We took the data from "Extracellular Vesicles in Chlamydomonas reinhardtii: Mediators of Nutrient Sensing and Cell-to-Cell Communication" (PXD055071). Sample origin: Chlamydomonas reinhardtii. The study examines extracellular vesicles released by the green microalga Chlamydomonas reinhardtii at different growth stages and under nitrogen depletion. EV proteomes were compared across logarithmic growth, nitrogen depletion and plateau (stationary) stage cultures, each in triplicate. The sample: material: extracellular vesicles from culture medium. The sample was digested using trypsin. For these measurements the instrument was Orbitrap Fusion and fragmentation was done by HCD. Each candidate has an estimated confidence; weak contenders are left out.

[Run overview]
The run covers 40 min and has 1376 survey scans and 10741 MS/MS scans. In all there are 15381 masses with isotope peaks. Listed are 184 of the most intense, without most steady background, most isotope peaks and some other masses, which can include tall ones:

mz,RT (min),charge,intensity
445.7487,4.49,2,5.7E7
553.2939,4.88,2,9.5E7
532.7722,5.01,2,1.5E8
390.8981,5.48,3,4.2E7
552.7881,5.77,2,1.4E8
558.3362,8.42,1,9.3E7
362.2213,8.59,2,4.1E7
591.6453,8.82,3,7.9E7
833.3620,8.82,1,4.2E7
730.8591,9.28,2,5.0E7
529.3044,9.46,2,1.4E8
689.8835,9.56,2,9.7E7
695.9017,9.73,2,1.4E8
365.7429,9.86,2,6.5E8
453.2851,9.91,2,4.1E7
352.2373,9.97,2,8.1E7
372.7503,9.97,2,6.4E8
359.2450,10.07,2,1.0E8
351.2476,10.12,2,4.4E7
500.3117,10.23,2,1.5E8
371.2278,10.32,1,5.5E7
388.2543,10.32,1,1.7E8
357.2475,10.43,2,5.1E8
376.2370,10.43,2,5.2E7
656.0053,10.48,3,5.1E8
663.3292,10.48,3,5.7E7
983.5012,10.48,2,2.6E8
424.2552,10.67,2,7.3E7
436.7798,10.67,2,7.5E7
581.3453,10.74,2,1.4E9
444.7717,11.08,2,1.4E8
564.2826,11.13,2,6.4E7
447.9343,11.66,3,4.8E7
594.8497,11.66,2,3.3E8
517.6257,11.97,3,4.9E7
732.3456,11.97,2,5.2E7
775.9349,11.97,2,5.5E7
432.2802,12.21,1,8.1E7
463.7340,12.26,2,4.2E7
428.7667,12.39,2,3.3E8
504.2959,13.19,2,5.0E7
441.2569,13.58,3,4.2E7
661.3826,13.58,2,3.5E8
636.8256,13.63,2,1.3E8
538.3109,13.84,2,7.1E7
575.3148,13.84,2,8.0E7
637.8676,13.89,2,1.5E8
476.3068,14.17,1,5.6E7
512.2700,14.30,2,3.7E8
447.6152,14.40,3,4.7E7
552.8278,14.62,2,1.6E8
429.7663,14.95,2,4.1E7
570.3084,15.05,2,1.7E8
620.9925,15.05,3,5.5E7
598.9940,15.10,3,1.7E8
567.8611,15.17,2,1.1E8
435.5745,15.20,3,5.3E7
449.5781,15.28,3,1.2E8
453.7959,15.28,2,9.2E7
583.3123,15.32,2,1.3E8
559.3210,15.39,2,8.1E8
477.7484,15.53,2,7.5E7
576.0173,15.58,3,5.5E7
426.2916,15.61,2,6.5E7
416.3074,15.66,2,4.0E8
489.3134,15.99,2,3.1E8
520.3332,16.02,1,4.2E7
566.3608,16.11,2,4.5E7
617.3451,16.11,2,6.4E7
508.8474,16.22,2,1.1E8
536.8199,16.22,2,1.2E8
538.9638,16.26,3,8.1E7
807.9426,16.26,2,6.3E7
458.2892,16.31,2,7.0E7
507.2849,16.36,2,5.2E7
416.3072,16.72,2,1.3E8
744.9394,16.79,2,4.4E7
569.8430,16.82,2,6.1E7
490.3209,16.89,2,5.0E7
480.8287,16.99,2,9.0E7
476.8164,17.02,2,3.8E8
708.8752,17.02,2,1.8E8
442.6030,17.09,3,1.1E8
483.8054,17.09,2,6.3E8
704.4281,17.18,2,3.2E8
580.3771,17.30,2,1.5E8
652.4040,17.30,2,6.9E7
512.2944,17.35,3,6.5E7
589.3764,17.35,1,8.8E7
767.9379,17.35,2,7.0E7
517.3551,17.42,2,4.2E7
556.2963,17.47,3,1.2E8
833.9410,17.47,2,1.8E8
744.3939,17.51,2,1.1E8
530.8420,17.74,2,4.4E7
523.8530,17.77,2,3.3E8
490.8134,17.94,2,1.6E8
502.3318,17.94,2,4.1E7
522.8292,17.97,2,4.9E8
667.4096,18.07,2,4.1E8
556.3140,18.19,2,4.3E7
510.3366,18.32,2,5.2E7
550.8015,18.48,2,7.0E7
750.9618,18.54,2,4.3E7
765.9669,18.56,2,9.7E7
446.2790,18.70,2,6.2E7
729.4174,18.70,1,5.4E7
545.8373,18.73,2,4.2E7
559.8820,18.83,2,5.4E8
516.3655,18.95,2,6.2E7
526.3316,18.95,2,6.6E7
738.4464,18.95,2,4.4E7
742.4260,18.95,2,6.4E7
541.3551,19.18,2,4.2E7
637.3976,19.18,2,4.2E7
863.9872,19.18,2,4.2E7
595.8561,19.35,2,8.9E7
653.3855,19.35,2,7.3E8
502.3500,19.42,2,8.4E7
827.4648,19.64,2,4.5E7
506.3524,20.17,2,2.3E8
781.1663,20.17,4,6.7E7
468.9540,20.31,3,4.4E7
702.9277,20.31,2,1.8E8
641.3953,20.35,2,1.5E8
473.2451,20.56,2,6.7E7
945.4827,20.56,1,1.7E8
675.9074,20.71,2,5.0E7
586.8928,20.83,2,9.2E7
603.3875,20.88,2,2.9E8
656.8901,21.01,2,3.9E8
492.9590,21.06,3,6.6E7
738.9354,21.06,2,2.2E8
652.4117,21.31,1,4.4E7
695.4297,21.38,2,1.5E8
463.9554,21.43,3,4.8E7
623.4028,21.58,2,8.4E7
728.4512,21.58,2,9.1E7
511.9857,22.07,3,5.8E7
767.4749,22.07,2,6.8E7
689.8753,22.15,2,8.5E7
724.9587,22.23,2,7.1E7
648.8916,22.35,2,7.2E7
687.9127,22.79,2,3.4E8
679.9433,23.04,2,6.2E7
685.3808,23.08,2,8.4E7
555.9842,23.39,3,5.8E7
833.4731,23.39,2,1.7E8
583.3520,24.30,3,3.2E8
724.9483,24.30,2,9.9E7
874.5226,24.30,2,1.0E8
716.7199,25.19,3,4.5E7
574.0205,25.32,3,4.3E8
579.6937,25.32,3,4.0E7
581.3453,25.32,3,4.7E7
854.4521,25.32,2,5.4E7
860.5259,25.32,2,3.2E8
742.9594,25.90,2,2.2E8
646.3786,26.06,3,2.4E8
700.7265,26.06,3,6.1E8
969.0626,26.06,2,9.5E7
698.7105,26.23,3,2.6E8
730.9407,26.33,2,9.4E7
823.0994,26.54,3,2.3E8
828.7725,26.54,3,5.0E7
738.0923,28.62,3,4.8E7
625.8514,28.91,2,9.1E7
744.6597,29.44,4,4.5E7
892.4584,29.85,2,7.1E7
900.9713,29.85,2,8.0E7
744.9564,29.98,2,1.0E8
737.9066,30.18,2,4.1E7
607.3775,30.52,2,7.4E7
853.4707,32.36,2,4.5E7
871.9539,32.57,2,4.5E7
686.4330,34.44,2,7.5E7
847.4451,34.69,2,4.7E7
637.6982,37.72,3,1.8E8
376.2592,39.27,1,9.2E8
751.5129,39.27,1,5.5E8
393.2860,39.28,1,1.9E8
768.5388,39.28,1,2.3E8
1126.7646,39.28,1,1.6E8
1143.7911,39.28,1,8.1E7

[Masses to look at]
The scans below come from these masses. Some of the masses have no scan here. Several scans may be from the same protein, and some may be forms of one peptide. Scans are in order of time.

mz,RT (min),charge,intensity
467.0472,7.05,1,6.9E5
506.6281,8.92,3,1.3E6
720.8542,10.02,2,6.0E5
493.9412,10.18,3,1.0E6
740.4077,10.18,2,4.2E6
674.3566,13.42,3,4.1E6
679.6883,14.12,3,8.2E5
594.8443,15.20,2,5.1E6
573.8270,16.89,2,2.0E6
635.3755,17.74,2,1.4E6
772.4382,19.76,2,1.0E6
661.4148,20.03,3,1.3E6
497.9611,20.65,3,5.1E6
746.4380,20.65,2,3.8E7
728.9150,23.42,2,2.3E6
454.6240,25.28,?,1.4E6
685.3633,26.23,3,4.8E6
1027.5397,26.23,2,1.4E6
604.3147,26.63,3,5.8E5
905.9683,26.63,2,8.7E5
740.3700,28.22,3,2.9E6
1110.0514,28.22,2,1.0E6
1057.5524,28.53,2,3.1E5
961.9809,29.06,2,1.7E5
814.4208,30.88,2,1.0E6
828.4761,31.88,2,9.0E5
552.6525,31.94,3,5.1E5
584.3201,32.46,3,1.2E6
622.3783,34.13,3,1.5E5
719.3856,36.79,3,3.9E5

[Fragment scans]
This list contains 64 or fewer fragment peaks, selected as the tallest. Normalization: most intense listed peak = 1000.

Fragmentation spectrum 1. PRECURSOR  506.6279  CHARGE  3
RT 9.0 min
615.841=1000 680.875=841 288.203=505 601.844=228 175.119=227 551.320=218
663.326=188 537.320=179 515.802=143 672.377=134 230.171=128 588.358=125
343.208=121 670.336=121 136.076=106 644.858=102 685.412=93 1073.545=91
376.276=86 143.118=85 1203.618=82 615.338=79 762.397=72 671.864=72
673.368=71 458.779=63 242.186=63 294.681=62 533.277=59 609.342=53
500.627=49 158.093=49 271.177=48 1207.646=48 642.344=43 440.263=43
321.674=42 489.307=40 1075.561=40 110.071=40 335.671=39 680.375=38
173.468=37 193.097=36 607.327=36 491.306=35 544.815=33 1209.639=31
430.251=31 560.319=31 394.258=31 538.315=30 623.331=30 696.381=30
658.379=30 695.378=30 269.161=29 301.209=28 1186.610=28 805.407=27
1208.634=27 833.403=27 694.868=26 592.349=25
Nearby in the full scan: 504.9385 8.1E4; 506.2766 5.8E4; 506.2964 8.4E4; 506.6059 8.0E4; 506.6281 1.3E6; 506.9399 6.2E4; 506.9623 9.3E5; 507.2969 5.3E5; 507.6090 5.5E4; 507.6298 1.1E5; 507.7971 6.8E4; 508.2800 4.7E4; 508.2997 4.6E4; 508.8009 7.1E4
Assignment: (tmt)-AEK(tmt)ENAEIR (prob. 0.99)
Source protein: T-complex protein 1 subunit eta (CHLRE_01g026550v5, A0A2K3E6E9)
Fragment matches:
175.119 y1 +R
288.203 y2 +I
544.815 y7^2
609.342 y8^2 +E
301.209 b1 +(tmt)-A
430.251 b2 +E
394.258 b3^2 +K(tmt)
458.779 b4^2 +E
515.802 b5^2 +N
551.320 b6^2 +A
615.841 b7^2 +E
672.377 b8^2 +I
158.093 y1-NH3
271.177 y2-NH3
607.327 b7-NH3^2
500.627 precursor-H2O^3
230.171 intact tag

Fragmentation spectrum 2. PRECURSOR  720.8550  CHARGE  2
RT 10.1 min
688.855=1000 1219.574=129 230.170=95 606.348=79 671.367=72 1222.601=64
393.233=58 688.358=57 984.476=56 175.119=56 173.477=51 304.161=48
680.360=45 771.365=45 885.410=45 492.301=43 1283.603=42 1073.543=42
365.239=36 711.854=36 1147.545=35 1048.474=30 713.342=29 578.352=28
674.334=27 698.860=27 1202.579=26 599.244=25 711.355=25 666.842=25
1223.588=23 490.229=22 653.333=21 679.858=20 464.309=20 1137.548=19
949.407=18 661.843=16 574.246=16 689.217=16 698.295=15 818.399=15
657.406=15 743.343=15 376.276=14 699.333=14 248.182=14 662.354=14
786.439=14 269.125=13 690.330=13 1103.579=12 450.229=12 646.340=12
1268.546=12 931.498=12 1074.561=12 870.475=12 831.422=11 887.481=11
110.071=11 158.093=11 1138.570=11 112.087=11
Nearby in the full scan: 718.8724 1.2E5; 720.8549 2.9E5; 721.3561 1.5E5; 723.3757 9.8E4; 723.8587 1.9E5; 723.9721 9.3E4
Assignment: (tmt)-YVNPM(ox)TGEER (prob. 0.99)
Source protein: Uncharacterized protein (CHLRE_02g095111v5, A0A2K3E1T7)
Fragment matches:
175.119 y1 +R
304.161 y2 +E
490.229 y4 +GE
949.407 y8
1048.474 y9 +V
393.233 b1 +(tmt)-Y
492.301 b2 +V
606.348 b3 +N
1137.548 b8
158.093 y1-NH3
574.246 y5-NH3
771.365 y7-CH4SO
885.410 y8-CH4SO
984.476 y9-CH4SO
786.439 b5-CH4SO
887.481 b6-CH4SO
1073.543 b8-CH4SO
365.239 a1
464.309 a2
578.352 a3
688.855 precursor-CH4SO^2
711.854 precursor-H2O^2
112.087 immonium R-NH3
230.170 intact tag

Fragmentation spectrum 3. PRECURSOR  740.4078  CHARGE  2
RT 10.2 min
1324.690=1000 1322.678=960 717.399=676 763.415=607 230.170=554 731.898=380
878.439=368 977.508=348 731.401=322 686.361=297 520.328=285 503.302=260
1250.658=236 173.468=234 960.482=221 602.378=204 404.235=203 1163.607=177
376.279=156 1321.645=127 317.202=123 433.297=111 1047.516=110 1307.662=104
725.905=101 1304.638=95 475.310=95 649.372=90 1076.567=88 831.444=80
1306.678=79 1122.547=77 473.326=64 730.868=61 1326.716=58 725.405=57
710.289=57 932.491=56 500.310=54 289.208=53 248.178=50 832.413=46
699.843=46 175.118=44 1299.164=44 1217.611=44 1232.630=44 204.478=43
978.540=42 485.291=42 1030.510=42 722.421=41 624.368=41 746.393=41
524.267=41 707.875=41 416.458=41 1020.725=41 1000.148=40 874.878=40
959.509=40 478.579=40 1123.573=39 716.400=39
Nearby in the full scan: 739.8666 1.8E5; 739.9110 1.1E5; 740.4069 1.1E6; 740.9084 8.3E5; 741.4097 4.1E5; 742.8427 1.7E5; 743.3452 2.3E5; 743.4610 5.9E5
Assignment: (tmt)-SSVVDNESGK(tmt) (prob. 0.99)
Source protein: procollagen-proline 4-dioxygenase (CHLRE_03g160200v5, A8J7D3)
Fragment matches:
376.279 y1 +K(tmt)
433.297 y2 +G
520.328 y3 +S
649.372 y4 +E
763.415 y5 +N
878.439 y6 +D
977.508 y7 +V
1163.607 y9 +SV
317.202 b1 +(tmt)-S
404.235 b2 +S
503.302 b3 +V
717.399 b5 +VD
831.444 b6 +N
960.482 b7 +E
1047.516 b8 +S
746.393 y5-NH3
485.291 b3-H2O
289.208 a1
475.310 a3
932.491 a7
731.401 precursor-H2O^2
731.898 precursor-NH3^2
230.170 intact tag

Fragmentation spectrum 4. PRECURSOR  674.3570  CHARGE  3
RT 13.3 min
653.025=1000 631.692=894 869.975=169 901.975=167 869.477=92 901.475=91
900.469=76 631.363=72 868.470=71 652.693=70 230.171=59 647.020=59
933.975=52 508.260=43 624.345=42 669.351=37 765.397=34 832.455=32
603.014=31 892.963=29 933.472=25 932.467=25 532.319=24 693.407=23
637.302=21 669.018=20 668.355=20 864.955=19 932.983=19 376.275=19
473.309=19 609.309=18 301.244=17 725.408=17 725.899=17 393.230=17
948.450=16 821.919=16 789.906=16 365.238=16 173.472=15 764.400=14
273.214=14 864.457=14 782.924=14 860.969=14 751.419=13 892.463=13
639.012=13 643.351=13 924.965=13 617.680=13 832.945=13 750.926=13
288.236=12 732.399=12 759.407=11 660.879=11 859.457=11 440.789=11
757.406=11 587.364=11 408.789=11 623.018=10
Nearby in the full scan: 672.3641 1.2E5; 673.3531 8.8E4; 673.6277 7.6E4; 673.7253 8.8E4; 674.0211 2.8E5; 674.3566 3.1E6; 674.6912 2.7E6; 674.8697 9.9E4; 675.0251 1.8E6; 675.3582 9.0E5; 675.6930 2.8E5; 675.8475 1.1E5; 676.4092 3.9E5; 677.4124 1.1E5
Assignment: (tmt)-YDEM(ox)VEEM(ox)K(tmt)K(tmt) (prob. 0.90)
Source protein: 14-3-3-like protein (P52908)
Fragment matches:
376.275 y1 +K(tmt)
440.789 y3^2 +M(ox)K(tmt)
757.406 y8^2
393.230 b1 +(tmt)-Y
508.260 b2 +D
637.302 b3 +E
408.789 y3-CH4SO^2
725.408 y8-CH4SO^2
948.450 b6-CH4SO
365.238 a1
609.309 a3
653.025 precursor-CH4SO^3
668.355 precursor-H2O^3
230.171 intact tag

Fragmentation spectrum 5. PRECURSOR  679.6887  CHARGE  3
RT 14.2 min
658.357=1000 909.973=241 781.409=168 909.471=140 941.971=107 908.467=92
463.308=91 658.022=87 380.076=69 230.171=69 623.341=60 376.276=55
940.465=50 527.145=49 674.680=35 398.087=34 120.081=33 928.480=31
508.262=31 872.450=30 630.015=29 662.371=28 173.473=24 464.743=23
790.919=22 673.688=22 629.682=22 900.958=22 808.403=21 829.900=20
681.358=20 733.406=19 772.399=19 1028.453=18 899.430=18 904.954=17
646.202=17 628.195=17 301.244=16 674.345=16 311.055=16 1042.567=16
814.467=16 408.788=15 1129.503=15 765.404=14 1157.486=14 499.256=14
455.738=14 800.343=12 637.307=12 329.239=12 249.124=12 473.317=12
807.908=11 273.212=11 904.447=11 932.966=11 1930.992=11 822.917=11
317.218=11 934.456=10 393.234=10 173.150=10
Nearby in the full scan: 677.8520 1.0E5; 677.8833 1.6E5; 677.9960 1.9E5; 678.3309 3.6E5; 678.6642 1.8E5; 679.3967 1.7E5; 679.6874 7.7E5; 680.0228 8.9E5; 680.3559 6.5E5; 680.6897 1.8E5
Assignment: (tmt)-YDEM(diox)VEEM(ox)K(tmt)K(tmt) (prob. 0.40)
Source protein: 14-3-3-like protein (P52908), if the peptide is right
Fragment matches:
376.276 y1 +K(tmt)
765.404 y8^2
822.917 y9^2 +D
393.234 b1 +(tmt)-Y
508.262 b2 +D
637.307 b3 +E
800.343 b4 +M(diox)
1028.453 b6 +VE
1157.486 b7 +E
733.406 y8-CH4SO^2
790.919 y9-CH4SO^2
1129.503 a7
658.357 precursor-CH4SO^3
673.688 precursor-H2O^3
230.171 intact tag

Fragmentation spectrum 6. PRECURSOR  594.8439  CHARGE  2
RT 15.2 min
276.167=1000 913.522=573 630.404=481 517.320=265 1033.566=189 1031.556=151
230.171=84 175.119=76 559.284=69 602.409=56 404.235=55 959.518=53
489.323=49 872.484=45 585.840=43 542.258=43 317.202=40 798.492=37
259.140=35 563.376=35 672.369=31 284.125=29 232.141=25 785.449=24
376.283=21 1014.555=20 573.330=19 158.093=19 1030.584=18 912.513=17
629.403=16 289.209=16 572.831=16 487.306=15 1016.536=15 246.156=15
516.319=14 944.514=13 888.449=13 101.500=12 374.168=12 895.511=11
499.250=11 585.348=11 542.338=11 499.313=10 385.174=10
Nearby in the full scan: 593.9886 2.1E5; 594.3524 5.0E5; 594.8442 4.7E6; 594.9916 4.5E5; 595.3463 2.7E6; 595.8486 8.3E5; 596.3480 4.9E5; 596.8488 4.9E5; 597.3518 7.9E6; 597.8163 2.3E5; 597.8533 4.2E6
Assignment: (tmt)-SSLIPADTR (prob. 0.99)
Source protein: Bardet-Biedl syndrome 2 protein homolog (CHLRE_06g257250v5, A0A2K3DMF6)
Fragment matches:
175.119 y1 +R
276.167 y2 +T
559.284 y5 +PAD
672.369 y6 +I
785.449 y7 +L
872.484 y8 +S
317.202 b1 +(tmt)-S
404.235 b2 +S
517.320 b3 +L
630.404 b4 +I
798.492 b6 +PA
913.522 b7 +D
158.093 y1-NH3
259.140 y2-NH3
374.168 y3-NH3
542.258 y5-NH3
499.313 b3-H2O
895.511 b7-H2O
289.209 a1
489.323 a3
602.409 a4
585.840 precursor-H2O^2
284.125 int(PAD)
385.174 int(PADT)
230.171 intact tag

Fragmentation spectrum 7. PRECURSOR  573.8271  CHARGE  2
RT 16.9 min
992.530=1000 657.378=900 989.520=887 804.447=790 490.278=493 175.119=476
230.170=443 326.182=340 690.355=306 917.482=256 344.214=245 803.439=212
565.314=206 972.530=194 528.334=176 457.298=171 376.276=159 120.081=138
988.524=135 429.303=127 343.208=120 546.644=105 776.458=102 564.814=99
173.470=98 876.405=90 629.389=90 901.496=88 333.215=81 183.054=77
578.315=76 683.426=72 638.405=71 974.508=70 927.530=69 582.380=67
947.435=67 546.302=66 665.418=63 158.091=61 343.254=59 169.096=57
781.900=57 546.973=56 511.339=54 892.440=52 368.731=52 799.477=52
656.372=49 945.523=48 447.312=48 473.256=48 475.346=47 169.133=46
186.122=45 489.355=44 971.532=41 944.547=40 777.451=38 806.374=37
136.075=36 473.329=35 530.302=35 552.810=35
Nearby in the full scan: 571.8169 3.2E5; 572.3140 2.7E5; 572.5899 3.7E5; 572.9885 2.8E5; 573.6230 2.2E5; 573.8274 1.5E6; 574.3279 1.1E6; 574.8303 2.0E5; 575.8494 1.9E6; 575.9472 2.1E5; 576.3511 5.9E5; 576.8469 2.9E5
Assignment: (tmt)-NIAEFPAR (prob. 0.99)
Source protein: L-ascorbate peroxidase (apx1, O49822)
Fragment matches:
175.119 y1 +R
343.208 y3 +PA
490.278 y4 +F
690.355 y6 +AE
803.439 y7 +I
344.214 b1 +(tmt)-N
457.298 b2 +I
528.334 b3 +A
657.378 b4 +E
804.447 b5 +F
901.496 b6 +P
972.530 b7 +A
158.091 y1-NH3
326.182 y3-NH3
473.256 y4-NH3
429.303 a2
944.547 a7
565.314 precursor-NH3^2
169.096 int(PA)
120.081 immonium F
230.170 intact tag

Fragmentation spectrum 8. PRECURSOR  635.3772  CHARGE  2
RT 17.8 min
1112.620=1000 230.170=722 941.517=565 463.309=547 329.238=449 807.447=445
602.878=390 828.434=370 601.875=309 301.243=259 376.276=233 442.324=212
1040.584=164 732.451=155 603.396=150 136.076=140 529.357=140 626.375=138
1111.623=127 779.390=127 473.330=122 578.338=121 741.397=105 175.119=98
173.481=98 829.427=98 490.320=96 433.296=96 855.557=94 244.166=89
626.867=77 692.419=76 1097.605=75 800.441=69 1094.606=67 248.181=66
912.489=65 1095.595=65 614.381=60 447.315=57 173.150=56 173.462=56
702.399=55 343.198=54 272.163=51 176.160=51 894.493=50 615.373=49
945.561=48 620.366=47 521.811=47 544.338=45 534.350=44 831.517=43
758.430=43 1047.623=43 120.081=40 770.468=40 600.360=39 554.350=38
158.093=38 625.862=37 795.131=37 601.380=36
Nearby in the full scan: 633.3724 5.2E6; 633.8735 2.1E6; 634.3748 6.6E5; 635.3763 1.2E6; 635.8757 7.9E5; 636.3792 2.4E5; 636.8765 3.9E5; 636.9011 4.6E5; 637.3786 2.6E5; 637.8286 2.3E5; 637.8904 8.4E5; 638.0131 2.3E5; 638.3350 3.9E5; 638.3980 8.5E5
Assignment: (tmt)-VLSYDSK(tmt) (prob. 0.99)
Source protein: glucan endo-1,3-beta-D-glucosidase (CHLRE_12g513400v5, A0A2K3D3L3)
Fragment matches:
376.276 y1 +K(tmt)
463.309 y2 +S
578.338 y3 +D
741.397 y4 +Y
828.434 y5 +S
941.517 y6 +L
329.238 b1 +(tmt)-V
442.324 b2 +L
529.357 b3 +S
692.419 b4 +Y
807.447 b5 +D
301.243 a1
626.375 precursor-H2O^2
626.867 precursor-NH3^2
136.076 immonium Y
230.170 intact tag

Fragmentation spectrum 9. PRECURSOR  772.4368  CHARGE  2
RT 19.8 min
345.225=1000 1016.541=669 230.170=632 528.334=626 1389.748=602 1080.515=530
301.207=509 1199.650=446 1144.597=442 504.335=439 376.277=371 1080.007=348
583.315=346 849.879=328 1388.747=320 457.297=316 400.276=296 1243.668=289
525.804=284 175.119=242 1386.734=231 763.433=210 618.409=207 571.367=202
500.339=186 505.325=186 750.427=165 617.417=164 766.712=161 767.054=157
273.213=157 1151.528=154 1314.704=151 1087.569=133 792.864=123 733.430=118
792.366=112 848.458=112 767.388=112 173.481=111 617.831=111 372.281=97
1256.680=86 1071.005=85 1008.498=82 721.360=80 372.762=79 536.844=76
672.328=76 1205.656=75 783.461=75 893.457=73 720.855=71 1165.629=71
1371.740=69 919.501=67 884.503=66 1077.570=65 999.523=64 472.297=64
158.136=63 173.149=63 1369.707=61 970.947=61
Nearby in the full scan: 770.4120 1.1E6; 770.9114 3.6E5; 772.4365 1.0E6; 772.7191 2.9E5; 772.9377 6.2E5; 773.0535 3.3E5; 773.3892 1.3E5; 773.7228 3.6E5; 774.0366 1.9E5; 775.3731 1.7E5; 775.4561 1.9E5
Assignment: (tmt)-AVGAPGTTSLDGLR (prob. 0.99)
Source protein: Thiamine pyrimidine synthase (CHLRE_07g332450v5, A8IGU4)
Fragment matches:
175.119 y1 +R
345.225 y3 +GL
1016.541 y10
1087.569 y11 +A
1144.597 y12 +G
1243.668 y13 +V
301.207 b1 +(tmt)-A
400.276 b2 +V
457.297 b3 +G
528.334 b4 +A
783.461 b7 +PGT
884.503 b8 +T
1199.650 b11 +SLD
1256.680 b12 +G
273.213 a1
372.281 a2
500.339 a4
763.433 precursor-H2O^2
230.170 intact tag

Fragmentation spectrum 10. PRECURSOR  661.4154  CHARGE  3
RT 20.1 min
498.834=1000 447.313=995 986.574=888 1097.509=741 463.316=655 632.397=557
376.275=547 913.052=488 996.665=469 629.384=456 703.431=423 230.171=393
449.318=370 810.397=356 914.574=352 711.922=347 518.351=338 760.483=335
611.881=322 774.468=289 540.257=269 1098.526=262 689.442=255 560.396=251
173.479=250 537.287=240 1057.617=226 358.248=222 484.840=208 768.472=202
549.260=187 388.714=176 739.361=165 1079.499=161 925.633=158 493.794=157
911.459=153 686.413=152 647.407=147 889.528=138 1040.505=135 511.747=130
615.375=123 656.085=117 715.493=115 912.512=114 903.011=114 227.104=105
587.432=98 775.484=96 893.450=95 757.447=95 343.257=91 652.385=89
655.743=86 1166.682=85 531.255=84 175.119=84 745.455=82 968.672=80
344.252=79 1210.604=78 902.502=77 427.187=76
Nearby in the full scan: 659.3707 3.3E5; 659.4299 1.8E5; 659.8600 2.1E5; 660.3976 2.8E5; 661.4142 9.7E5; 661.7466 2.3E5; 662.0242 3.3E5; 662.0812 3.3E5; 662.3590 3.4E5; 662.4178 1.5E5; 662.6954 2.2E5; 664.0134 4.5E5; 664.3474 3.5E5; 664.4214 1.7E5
Assignment: (tmt)-K(tmt)QPLAPEAEIAK(tmt) (prob. 0.99)
Source protein: Lupus La protein (CHLRE_17g724200v5, A0A2K3CQH8)
Fragment matches:
376.275 y1 +K(tmt)
447.313 y2 +A
560.396 y3 +I
689.442 y4 +E
760.483 y5 +A
889.528 y6 +E
986.574 y7 +P
493.794 y7^2
1057.617 y8 +A
587.432 b1 +(tmt)-K(tmt)
715.493 b2 +Q
358.248 b2^2
925.633 b4 +PL
463.316 b4^2
996.665 b5 +A
498.834 b5^2
611.881 b7^2 +PE
647.407 b8^2 +A
711.922 b9^2 +E
768.472 b10^2 +I
968.672 a5
655.743 precursor-NH3^3
227.104 int(PE)
427.187 int(PEAE)
230.171 intact tag

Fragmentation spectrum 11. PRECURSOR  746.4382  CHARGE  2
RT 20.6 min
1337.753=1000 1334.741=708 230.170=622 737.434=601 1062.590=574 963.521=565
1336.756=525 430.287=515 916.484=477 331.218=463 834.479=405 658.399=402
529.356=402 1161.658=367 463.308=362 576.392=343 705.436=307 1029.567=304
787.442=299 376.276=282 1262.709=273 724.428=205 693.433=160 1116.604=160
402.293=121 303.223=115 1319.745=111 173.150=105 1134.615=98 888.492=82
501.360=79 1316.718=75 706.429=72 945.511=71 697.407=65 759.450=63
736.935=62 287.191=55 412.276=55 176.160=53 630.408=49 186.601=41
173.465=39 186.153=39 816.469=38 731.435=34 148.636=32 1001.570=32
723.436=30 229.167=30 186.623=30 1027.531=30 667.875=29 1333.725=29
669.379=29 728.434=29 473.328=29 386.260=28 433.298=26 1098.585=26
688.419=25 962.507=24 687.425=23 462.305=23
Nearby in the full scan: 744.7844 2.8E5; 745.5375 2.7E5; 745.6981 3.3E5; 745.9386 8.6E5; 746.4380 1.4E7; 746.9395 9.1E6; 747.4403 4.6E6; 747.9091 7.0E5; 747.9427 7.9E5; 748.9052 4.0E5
Assignment: (tmt)-TVVEEELSK(tmt) (prob. 0.99)
Source protein: 14-3-3-like protein (P52908)
Fragment matches:
376.276 y1 +K(tmt)
463.308 y2 +S
576.392 y3 +L
705.436 y4 +E
834.479 y5 +E
963.521 y6 +E
1062.590 y7 +V
1161.658 y8 +V
331.218 b1 +(tmt)-T
430.287 b2 +V
529.356 b3 +V
658.399 b4 +E
787.442 b5 +E
916.484 b6 +E
1029.567 b7 +L
1116.604 b8 +S
687.425 y4-H2O
816.469 y5-H2O
945.511 y6-H2O
412.276 b2-H2O
1098.585 b8-H2O
303.223 a1
402.293 a2
501.360 a3
630.408 a4
759.450 a5
888.492 a6
1001.570 a7
737.434 precursor-H2O^2
230.170 intact tag

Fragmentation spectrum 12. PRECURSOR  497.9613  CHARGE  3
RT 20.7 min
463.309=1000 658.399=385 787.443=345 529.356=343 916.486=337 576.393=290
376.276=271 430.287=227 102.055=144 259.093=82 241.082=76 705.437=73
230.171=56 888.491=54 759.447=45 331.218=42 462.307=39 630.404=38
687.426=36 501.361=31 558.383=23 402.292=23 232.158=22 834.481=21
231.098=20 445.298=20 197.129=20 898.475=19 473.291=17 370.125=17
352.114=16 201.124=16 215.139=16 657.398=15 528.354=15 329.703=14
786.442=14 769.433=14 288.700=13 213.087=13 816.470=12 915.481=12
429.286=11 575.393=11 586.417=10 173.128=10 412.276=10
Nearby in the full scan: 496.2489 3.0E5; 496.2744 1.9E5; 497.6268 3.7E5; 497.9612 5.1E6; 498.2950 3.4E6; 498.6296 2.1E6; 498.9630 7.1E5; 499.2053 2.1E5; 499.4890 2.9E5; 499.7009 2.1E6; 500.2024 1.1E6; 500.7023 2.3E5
The same neutral mass as scan 11, at another charge and at about the same time. The peaks in common include scan 11's b4, b5, b6, y1, y2, y3, y4 and y5.
Assignment: (tmt)-TVVEEELSK(tmt) (prob. 0.99)
Source protein: 14-3-3-like protein (P52908)
Fragment matches:
376.276 y1 +K(tmt)
463.309 y2 +S
232.158 y2^2
576.393 y3 +L
288.700 y3^2
705.437 y4 +E
834.481 y5 +E
331.218 b1 +(tmt)-T
430.287 b2 +V
529.356 b3 +V
658.399 b4 +E
787.443 b5 +E
916.486 b6 +E
445.298 y2-H2O
558.383 y3-H2O
687.426 y4-H2O
816.470 y5-H2O
412.276 b2-H2O
769.433 b5-H2O
898.475 b6-H2O
402.292 a2
501.361 a3
630.404 a4
759.447 a5
888.491 a6
173.128 int(LS-CO)
201.124 int(LS)
231.098 int(EE-CO)
241.082 int(EE-H2O)
259.093 int(EE)
102.055 immonium E
230.171 intact tag

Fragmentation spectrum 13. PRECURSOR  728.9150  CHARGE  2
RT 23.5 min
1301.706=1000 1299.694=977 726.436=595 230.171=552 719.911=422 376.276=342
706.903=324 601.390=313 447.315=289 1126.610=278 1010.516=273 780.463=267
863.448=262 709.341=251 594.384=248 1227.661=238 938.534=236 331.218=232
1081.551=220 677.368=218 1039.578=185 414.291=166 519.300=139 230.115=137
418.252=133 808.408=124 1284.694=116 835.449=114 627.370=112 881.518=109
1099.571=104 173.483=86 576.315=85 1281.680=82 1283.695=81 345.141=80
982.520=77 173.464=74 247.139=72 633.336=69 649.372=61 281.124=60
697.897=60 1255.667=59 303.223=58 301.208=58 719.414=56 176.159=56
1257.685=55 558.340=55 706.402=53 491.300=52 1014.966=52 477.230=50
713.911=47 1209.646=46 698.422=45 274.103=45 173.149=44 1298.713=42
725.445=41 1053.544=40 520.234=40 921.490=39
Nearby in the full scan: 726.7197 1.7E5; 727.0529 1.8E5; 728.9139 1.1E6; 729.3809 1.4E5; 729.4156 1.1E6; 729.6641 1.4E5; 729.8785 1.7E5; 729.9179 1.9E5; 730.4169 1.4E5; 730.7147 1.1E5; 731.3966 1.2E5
Assignment: (tmt)-TSTGTWFAK(tmt) (prob. 0.99)
Source protein: procollagen-proline 4-dioxygenase (CHLRE_03g160200v5, A8J7D3)
Fragment matches:
376.276 y1 +K(tmt)
447.315 y2 +A
594.384 y3 +F
780.463 y4 +W
881.518 y5 +T
938.534 y6 +G
1039.578 y7 +T
1126.610 y8 +S
331.218 b1 +(tmt)-T
418.252 b2 +S
519.300 b3 +T
576.315 b4 +G
677.368 b5 +T
863.448 b6 +W
1010.516 b7 +F
1081.551 b8 +A
303.223 a1
491.300 a3
649.372 a5
835.449 a6
982.520 a7
719.911 precursor-H2O^2
230.171 intact tag

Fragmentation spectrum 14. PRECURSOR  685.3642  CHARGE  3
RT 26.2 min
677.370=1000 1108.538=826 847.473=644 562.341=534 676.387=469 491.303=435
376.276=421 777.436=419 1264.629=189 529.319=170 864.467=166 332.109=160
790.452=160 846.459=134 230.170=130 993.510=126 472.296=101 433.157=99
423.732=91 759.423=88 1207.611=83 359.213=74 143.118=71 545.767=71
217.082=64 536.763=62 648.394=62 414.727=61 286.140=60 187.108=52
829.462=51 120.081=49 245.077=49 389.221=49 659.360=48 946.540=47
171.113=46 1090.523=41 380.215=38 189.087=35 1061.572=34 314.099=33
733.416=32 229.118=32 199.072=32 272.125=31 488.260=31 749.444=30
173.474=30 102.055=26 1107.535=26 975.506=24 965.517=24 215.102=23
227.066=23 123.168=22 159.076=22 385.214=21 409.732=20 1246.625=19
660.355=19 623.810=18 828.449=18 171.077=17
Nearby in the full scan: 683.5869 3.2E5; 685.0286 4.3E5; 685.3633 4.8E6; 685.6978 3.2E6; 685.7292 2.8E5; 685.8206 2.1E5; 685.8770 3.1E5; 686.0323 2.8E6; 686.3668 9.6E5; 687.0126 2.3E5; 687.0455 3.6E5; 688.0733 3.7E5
Assignment: (tmt)-EIGFTSEDVGLDADK(tmt) (prob. 0.99)
Source protein: S-adenosylmethionine synthase (METM, A8HYU5)
Fragment matches:
376.276 y1 +K(tmt)
491.303 y2 +D
562.341 y3 +A
677.370 y4 +D
790.452 y5 +L
847.473 y6 +G
946.540 y7 +V
1061.572 y8 +D
359.213 b1 +(tmt)-E
472.296 b2 +I
529.319 b3 +G
676.387 b4 +F
777.436 b5 +T
864.467 b6 +S
993.510 b7 +E
1108.538 b8 +D
1207.611 b9 +V
1264.629 b10 +G
659.360 y4-H2O
829.462 y6-H2O
759.423 b5-H2O
846.459 b6-H2O
975.506 b7-H2O
1090.523 b8-H2O
1246.625 b10-H2O
648.394 a4
749.444 a5
965.517 a7
143.118 int(IG-CO)
171.077 int(TS-H2O)
171.113 int(IG)
187.108 int(DV-CO)
189.087 int(TS)
199.072 int(SE-H2O)
215.102 int(DV)
217.082 int(SE)
227.066 int(ED-H2O)
229.118 int(LD)
245.077 int(ED)
272.125 int(DVG)
286.140 int(GLD)
314.099 int(SED-H2O)
332.109 int(SED)
433.157 int(TSED)
102.055 immonium E
120.081 immonium F
230.170 intact tag

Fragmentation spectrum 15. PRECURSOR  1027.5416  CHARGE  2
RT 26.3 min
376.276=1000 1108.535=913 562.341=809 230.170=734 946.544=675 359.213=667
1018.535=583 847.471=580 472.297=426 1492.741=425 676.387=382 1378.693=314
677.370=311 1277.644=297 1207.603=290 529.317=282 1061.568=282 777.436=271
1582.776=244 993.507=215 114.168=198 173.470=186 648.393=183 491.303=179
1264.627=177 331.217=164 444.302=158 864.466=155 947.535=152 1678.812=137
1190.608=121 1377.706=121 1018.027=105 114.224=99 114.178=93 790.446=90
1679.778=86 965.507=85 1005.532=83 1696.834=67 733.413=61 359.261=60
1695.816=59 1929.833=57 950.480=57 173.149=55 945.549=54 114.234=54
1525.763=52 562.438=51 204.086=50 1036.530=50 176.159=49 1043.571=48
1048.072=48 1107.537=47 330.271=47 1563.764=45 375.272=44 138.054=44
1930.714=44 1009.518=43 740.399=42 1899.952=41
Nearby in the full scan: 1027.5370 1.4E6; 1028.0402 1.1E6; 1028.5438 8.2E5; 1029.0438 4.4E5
Same neutral mass as scan 14, at another charge and at about the same time. Recurring here: scan 14's y1, y2, y3, y4, y5, y6, y7 and y8.
Assignment: (tmt)-EIGFTSEDVGLDADK(tmt) (prob. 0.99)
Source protein: S-adenosylmethionine synthase (METM, A8HYU5)
Fragment matches:
376.276 y1 +K(tmt)
491.303 y2 +D
562.341 y3 +A
677.370 y4 +D
790.446 y5 +L
847.471 y6 +G
946.544 y7 +V
1061.568 y8 +D
1190.608 y9 +E
1277.644 y10 +S
1378.693 y11 +T
1525.763 y12 +F
1582.776 y13 +G
359.213 b1 +(tmt)-E
472.297 b2 +I
529.317 b3 +G
676.387 b4 +F
777.436 b5 +T
864.466 b6 +S
993.507 b7 +E
1108.535 b8 +D
1207.603 b9 +V
1264.627 b10 +G
1377.706 b11 +L
1492.741 b12 +D
1563.764 b13 +A
1678.812 b14 +D
331.217 a1
444.302 a2
648.393 a4
1018.535 precursor-H2O^2
230.170 intact tag

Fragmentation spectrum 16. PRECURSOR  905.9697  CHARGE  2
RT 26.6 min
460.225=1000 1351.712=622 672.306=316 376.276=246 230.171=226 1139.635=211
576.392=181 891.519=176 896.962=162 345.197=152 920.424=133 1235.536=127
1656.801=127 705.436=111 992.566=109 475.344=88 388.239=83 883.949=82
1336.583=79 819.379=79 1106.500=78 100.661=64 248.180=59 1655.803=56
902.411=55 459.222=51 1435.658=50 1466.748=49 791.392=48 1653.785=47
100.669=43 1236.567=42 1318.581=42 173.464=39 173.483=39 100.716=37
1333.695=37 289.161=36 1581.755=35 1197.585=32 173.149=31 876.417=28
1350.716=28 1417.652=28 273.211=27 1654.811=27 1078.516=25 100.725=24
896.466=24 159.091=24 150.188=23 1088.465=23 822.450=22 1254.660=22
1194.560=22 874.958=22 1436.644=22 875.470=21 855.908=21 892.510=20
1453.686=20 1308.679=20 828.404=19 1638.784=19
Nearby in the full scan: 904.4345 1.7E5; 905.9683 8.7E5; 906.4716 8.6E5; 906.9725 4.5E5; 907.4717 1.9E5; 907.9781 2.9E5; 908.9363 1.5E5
Assignment: (tmt)-DDPDFTWETVK(tmt) (prob. 0.99)
Source protein: S-adenosylmethionine synthase (METM, A8HYU5)
Fragment matches:
376.276 y1 +K(tmt)
475.344 y2 +V
576.392 y3 +T
705.436 y4 +E
891.519 y5 +W
992.566 y6 +T
1139.635 y7 +F
1254.660 y8 +D
1351.712 y9 +P
1466.748 y10 +D
345.197 b1 +(tmt)-D
460.225 b2 +D
672.306 b4 +PD
819.379 b5 +F
920.424 b6 +T
1106.500 b7 +W
1235.536 b8 +E
1336.583 b9 +T
1435.658 b10 +V
1333.695 y9-H2O
902.411 b6-H2O
1318.581 b9-H2O
1417.652 b10-H2O
896.962 precursor-H2O^2
159.091 immonium W
230.171 intact tag

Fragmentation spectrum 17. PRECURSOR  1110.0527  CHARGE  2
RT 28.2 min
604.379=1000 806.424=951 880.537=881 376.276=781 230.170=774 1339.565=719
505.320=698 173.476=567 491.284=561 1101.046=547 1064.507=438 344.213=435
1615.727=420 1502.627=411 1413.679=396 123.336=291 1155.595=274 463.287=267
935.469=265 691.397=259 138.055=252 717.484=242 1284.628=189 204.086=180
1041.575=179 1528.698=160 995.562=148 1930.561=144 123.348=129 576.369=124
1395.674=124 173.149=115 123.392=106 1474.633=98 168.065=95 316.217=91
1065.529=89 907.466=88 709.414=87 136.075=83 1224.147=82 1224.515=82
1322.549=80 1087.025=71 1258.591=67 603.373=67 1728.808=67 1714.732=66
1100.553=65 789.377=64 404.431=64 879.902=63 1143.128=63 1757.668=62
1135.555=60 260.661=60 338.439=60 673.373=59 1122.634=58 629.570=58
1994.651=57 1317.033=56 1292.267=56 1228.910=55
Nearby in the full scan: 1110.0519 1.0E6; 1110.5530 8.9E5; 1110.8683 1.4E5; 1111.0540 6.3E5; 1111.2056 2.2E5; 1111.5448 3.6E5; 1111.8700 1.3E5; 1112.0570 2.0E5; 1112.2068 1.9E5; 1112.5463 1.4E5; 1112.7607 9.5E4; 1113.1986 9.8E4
Assignment: (tmt)-NFLSDEEC(cam)DYIVEK(tmt) (prob. 0.99)
Source protein: procollagen-proline 4-dioxygenase (CHLRE_03g160200v5, A8J7D3)
Fragment matches:
376.276 y1 +K(tmt)
505.320 y2 +E
604.379 y3 +V
880.537 y5 +YI
995.562 y6 +D
1155.595 y7 +C(cam)
1284.628 y8 +E
1413.679 y9 +E
1528.698 y10 +D
1728.808 y12 +LS
344.213 b1 +(tmt)-N
491.284 b2 +F
691.397 b4 +LS
806.424 b5 +D
935.469 b6 +E
1064.507 b7 +E
1339.565 b9 +C(cam)D
1502.627 b10 +Y
1615.727 b11 +I
1395.674 y9-H2O
1322.549 b9-NH3
316.217 a1
463.287 a2
576.369 a3
1474.633 a10
1101.046 precursor-H2O^2
136.075 immonium Y
230.170 intact tag

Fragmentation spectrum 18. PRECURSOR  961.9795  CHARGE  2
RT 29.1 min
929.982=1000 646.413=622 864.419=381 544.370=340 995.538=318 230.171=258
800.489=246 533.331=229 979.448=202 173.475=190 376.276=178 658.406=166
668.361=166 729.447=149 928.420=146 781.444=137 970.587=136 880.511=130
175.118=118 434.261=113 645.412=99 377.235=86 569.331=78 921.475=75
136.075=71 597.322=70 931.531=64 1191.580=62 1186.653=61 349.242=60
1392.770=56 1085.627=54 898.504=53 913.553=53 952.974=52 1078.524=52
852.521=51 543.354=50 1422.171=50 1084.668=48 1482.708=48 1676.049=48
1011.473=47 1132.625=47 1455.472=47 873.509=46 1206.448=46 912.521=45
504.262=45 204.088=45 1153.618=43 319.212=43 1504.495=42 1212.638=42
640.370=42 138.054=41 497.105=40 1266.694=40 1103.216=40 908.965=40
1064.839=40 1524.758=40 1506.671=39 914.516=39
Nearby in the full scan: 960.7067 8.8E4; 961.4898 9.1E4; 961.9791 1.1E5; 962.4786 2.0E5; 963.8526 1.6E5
Assignment: (tmt)-FGYALVN(deam)GTIGM(ox)YDR (prob. 0.99)
Source protein: Bardet-Biedl syndrome 2 protein homolog (CHLRE_06g257250v5, A0A2K3DMF6)
Fragment matches:
175.118 y1 +R
928.420 y8
377.235 b1 +(tmt)-F
434.261 b2 +G
597.322 b3 +Y
668.361 b4 +A
781.444 b5 +L
880.511 b6 +V
995.538 b7 +N(deam)
1153.618 b9 +GT
1266.694 b10 +I
864.419 y8-CH4SO
979.448 y9-CH4SO
349.242 a1
569.331 a3
852.521 a6
929.982 precursor-CH4SO^2
952.974 precursor-H2O^2
136.075 immonium Y
230.171 intact tag

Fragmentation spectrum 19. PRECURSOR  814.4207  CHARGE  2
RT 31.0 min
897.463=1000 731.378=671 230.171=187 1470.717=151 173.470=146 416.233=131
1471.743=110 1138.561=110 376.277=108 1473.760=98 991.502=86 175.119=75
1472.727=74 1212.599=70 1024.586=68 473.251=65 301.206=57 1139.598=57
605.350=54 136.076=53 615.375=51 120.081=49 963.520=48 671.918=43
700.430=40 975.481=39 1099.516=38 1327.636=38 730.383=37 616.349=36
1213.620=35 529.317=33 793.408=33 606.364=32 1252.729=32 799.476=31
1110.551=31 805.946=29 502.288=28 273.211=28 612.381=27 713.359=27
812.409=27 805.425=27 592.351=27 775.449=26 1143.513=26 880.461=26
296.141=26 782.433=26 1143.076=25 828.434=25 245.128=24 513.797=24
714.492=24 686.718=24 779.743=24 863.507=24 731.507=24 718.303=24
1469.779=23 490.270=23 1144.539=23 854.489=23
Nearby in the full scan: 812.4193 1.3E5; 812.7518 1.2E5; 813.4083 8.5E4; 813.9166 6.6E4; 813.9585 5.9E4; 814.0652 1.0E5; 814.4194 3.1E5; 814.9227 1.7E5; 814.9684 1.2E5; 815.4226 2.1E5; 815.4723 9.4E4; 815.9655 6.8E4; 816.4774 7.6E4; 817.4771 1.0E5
Assignment: (tmt)-ADLSDPYFPFAR (prob. 0.99)
Source protein: glucan endo-1,3-beta-D-glucosidase (CHLRE_12g513400v5, A0A2K3D3L3)
Fragment matches:
175.119 y1 +R
490.270 y4 +PFA
897.463 y7 +PYF
1099.516 y9 +SD
1212.599 y10 +L
1327.636 y11 +D
301.206 b1 +(tmt)-A
416.233 b2 +D
529.317 b3 +L
616.349 b4 +S
731.378 b5 +D
828.434 b6 +P
991.502 b7 +Y
1138.561 b8 +F
473.251 y4-NH3
713.359 b5-H2O
273.211 a1
805.425 precursor-H2O^2
245.128 int(FP)
120.081 immonium F
136.076 immonium Y
230.171 intact tag

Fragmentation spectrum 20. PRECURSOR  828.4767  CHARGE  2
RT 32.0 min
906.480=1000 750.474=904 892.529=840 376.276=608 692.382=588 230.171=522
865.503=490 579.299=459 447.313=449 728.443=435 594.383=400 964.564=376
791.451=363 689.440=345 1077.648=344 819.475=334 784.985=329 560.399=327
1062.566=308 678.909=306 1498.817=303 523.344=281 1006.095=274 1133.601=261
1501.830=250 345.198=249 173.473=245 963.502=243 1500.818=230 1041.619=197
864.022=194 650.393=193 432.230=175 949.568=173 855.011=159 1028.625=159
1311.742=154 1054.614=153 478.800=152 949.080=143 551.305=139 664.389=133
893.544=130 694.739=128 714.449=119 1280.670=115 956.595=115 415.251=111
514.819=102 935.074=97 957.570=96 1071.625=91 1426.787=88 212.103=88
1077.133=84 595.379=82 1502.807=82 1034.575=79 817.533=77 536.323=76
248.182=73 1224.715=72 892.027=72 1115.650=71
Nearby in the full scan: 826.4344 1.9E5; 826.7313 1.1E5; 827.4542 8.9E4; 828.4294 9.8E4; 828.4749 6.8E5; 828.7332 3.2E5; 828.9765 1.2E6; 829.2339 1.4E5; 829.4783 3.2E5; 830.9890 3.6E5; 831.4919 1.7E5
Assignment: (tmt)-DSFLVDGVAFK(tmt) (prob. 0.99)
Source protein: T-complex protein 1 subunit eta (CHLRE_01g026550v5, A0A2K3E6E9)
Fragment matches:
376.276 y1 +K(tmt)
523.344 y2 +F
594.383 y3 +A
750.474 y5 +GV
865.503 y6 +D
964.564 y7 +V
1077.648 y8 +L
1224.715 y9 +F
1311.742 y10 +S
345.198 b1 +(tmt)-D
432.230 b2 +S
579.299 b3 +F
692.382 b4 +L
791.451 b5 +V
906.480 b6 +D
963.502 b7 +G
1062.566 b8 +V
1133.601 b9 +A
1280.670 b10 +F
551.305 a3
664.389 a4
1034.575 a8
819.475 precursor-H2O^2
230.171 intact tag

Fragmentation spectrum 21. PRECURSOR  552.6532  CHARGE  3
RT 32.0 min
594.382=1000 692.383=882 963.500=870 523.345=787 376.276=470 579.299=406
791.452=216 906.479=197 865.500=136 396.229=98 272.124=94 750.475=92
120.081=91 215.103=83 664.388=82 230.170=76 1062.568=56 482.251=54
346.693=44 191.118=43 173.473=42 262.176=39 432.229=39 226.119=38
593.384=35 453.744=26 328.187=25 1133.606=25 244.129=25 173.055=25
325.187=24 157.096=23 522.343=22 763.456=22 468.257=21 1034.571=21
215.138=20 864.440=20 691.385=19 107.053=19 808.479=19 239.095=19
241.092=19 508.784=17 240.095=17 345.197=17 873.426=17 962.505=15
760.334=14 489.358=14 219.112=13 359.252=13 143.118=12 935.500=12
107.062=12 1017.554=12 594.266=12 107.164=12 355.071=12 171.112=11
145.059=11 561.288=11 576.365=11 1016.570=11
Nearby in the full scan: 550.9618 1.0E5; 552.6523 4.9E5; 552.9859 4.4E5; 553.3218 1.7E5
Same neutral mass as scan 20, in a different charge state and at about the same time. Recurring here: scan 20's b7, b8, b9, y1, y2, y3, y5 and y6.
Assignment: (tmt)-DSFLVDGVAFK(tmt) (prob. 0.99)
Source protein: T-complex protein 1 subunit eta (CHLRE_01g026550v5, A0A2K3E6E9)
Fragment matches:
376.276 y1 +K(tmt)
523.345 y2 +F
262.176 y2^2
594.382 y3 +A
750.475 y5 +GV
865.500 y6 +D
345.197 b1 +(tmt)-D
432.229 b2 +S
579.299 b3 +F
692.383 b4 +L
791.452 b5 +V
906.479 b6 +D
963.500 b7 +G
1062.568 b8 +V
1133.606 b9 +A
359.252 y1-NH3
561.288 b3-H2O
664.388 a4
763.456 a5
935.500 a7
1034.571 a8
143.118 int(VA-CO)
145.059 int(DG-CO)
157.096 int(GV)
171.112 int(VA)
173.055 int(DG)
191.118 int(AF-CO)
215.103 int(VD)
219.112 int(AF)
272.124 int(VDG)
328.187 int(LVD)
120.081 immonium F
230.170 intact tag

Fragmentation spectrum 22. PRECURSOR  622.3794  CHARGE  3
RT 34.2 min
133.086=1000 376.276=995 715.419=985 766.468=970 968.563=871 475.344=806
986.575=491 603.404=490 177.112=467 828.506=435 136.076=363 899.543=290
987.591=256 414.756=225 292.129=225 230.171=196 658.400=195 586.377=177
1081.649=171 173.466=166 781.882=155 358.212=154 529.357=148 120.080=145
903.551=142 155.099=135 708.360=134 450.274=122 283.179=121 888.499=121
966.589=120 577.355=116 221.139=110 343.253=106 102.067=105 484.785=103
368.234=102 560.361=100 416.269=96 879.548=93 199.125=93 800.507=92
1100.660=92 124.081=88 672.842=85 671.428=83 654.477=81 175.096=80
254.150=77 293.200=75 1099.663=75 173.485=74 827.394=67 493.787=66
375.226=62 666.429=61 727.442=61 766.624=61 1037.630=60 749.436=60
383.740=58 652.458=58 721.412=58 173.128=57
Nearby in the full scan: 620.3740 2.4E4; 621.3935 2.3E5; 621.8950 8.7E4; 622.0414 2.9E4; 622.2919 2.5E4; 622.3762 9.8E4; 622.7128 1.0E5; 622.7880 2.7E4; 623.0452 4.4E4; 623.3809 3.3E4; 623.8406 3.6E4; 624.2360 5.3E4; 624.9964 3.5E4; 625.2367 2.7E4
Assignment: (tmt)-SVIEGLASIYQVK(tmt) (prob. 0.99)
Source protein: Protein kinase domain-containing protein (CHLRE_17g707800v5, A0A2K3CPE6)
Fragment matches:
376.276 y1 +K(tmt)
475.344 y2 +V
603.404 y3 +Q
766.468 y4 +Y
383.740 y4^2
879.548 y5 +I
966.589 y6 +S
1037.630 y7 +A
416.269 b2 +(tmt)-SV
529.357 b3 +I
658.400 b4 +E
715.419 b5 +G
828.506 b6 +L
899.543 b7 +A
986.575 b8 +S
1099.663 b9 +I
586.377 y3-NH3
749.436 y4-NH3
375.226 y4-NH3^2
968.563 b8-H2O
1081.649 b9-H2O
800.507 a6
292.129 int(YQ)
136.076 immonium Y
230.171 intact tag
1100.660 b9 M+1

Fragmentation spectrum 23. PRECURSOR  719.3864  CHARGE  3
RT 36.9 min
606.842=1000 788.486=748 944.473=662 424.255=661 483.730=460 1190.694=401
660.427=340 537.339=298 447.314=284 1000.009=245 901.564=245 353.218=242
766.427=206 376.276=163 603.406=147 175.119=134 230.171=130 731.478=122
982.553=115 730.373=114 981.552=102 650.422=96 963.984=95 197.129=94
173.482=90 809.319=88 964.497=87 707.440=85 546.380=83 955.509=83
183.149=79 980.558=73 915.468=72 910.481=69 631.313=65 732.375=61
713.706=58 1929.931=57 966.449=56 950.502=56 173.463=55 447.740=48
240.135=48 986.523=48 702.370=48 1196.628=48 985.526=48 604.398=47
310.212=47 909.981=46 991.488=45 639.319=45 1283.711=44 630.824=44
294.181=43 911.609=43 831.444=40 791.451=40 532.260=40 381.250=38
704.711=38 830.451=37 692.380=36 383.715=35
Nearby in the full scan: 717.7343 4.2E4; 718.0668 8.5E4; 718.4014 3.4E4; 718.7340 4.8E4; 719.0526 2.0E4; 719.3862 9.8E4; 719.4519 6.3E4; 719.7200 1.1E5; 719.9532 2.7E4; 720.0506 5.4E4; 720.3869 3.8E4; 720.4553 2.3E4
Assignment: not identified

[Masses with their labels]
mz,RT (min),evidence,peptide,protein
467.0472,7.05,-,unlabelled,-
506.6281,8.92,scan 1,(tmt)-AEK(tmt)ENAEIR,T-complex protein 1 subunit eta (A0A2K3E6E9)
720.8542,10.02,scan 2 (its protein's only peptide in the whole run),(tmt)-YVNPM(ox)TGEER,Uncharacterized protein (A0A2K3E1T7) (rests on one peptide)
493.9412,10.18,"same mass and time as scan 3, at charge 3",(tmt)-SSVVDNESGK(tmt),procollagen-proline 4-dioxygenase (A8J7D3)
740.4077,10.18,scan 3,(tmt)-SSVVDNESGK(tmt),procollagen-proline 4-dioxygenase (A8J7D3)
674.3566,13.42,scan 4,(tmt)-YDEM(ox)VEEM(ox)K(tmt)K(tmt),14-3-3-like protein (P52908)
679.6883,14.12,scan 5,(tmt)-YDEM(diox)VEEM(ox)K(tmt)K(tmt) (only a guess),"14-3-3-like protein (P52908), if the peptide is right"
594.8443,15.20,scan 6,(tmt)-SSLIPADTR,Bardet-Biedl syndrome 2 protein homolog (A0A2K3DMF6)
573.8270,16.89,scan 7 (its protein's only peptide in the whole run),(tmt)-NIAEFPAR,apx1 (rests on one peptide)
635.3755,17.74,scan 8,(tmt)-VLSYDSK(tmt),"glucan endo-1,3-beta-D-glucosidase (A0A2K3D3L3)"
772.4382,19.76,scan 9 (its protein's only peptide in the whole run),(tmt)-AVGAPGTTSLDGLR,Thiamine pyrimidine synthase (A8IGU4) (rests on one peptide)
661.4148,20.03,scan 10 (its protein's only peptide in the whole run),(tmt)-K(tmt)QPLAPEAEIAK(tmt),Lupus La protein (A0A2K3CQH8) (rests on one peptide)
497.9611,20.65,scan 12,(tmt)-TVVEEELSK(tmt),14-3-3-like protein (P52908)
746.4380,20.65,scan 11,(tmt)-TVVEEELSK(tmt),14-3-3-like protein (P52908)
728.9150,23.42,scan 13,(tmt)-TSTGTWFAK(tmt),procollagen-proline 4-dioxygenase (A8J7D3)
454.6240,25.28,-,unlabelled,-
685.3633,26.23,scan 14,(tmt)-EIGFTSEDVGLDADK(tmt),METM
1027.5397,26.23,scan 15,(tmt)-EIGFTSEDVGLDADK(tmt),METM
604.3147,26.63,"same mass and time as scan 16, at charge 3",(tmt)-DDPDFTWETVK(tmt),METM
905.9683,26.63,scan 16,(tmt)-DDPDFTWETVK(tmt),METM
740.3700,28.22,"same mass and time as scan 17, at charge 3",(tmt)-NFLSDEEC(cam)DYIVEK(tmt),procollagen-proline 4-dioxygenase (A8J7D3)
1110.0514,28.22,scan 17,(tmt)-NFLSDEEC(cam)DYIVEK(tmt),procollagen-proline 4-dioxygenase (A8J7D3)
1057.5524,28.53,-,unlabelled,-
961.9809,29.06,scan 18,(tmt)-FGYALVN(deam)GTIGM(ox)YDR,Bardet-Biedl syndrome 2 protein homolog (A0A2K3DMF6)
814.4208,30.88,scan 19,(tmt)-ADLSDPYFPFAR,"glucan endo-1,3-beta-D-glucosidase (A0A2K3D3L3)"
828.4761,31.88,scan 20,(tmt)-DSFLVDGVAFK(tmt),T-complex protein 1 subunit eta (A0A2K3E6E9)
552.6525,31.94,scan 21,(tmt)-DSFLVDGVAFK(tmt),T-complex protein 1 subunit eta (A0A2K3E6E9)
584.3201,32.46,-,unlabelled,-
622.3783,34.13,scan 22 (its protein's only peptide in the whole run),(tmt)-SVIEGLASIYQVK(tmt),Protein kinase domain-containing protein (A0A2K3CPE6) (rests on one peptide)
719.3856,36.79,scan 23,unlabelled,-

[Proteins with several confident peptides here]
- Scans 1, 20 and 21: 2 peptides of T-complex protein 1 subunit eta (CHLRE_01g026550v5, A0A2K3E6E9). These scans cover residues 212-222 and 253-261 of its 567 residues.
- Scans 3, 13 and 17: 3 peptides of procollagen-proline 4-dioxygenase (CHLRE_03g160200v5, A8J7D3). These scans cover residues 56-69, 77-86 and 94-102 of its 297 residues.
- Scans 4, 11 and 12: 2 peptides of 14-3-3-like protein (P52908). These scans cover residues 21-30 and 90-98 of its 259 residues. Scan 5 may belong here too.
- Scans 6 and 18: 2 peptides of Bardet-Biedl syndrome 2 protein homolog (CHLRE_06g257250v5, A0A2K3DMF6). These scans cover residues 205-219 and 363-371 of its 708 residues.
- Scans 8 and 19: 2 peptides of glucan endo-1,3-beta-D-glucosidase (CHLRE_12g513400v5, A0A2K3D3L3). These scans cover residues 424-430 and 503-514 of its 3761 residues.
- Scans 14, 15 and 16: 2 peptides of S-adenosylmethionine synthase (METM, A8HYU5). These scans cover residues 78-92 and 377-387 of its 390 residues.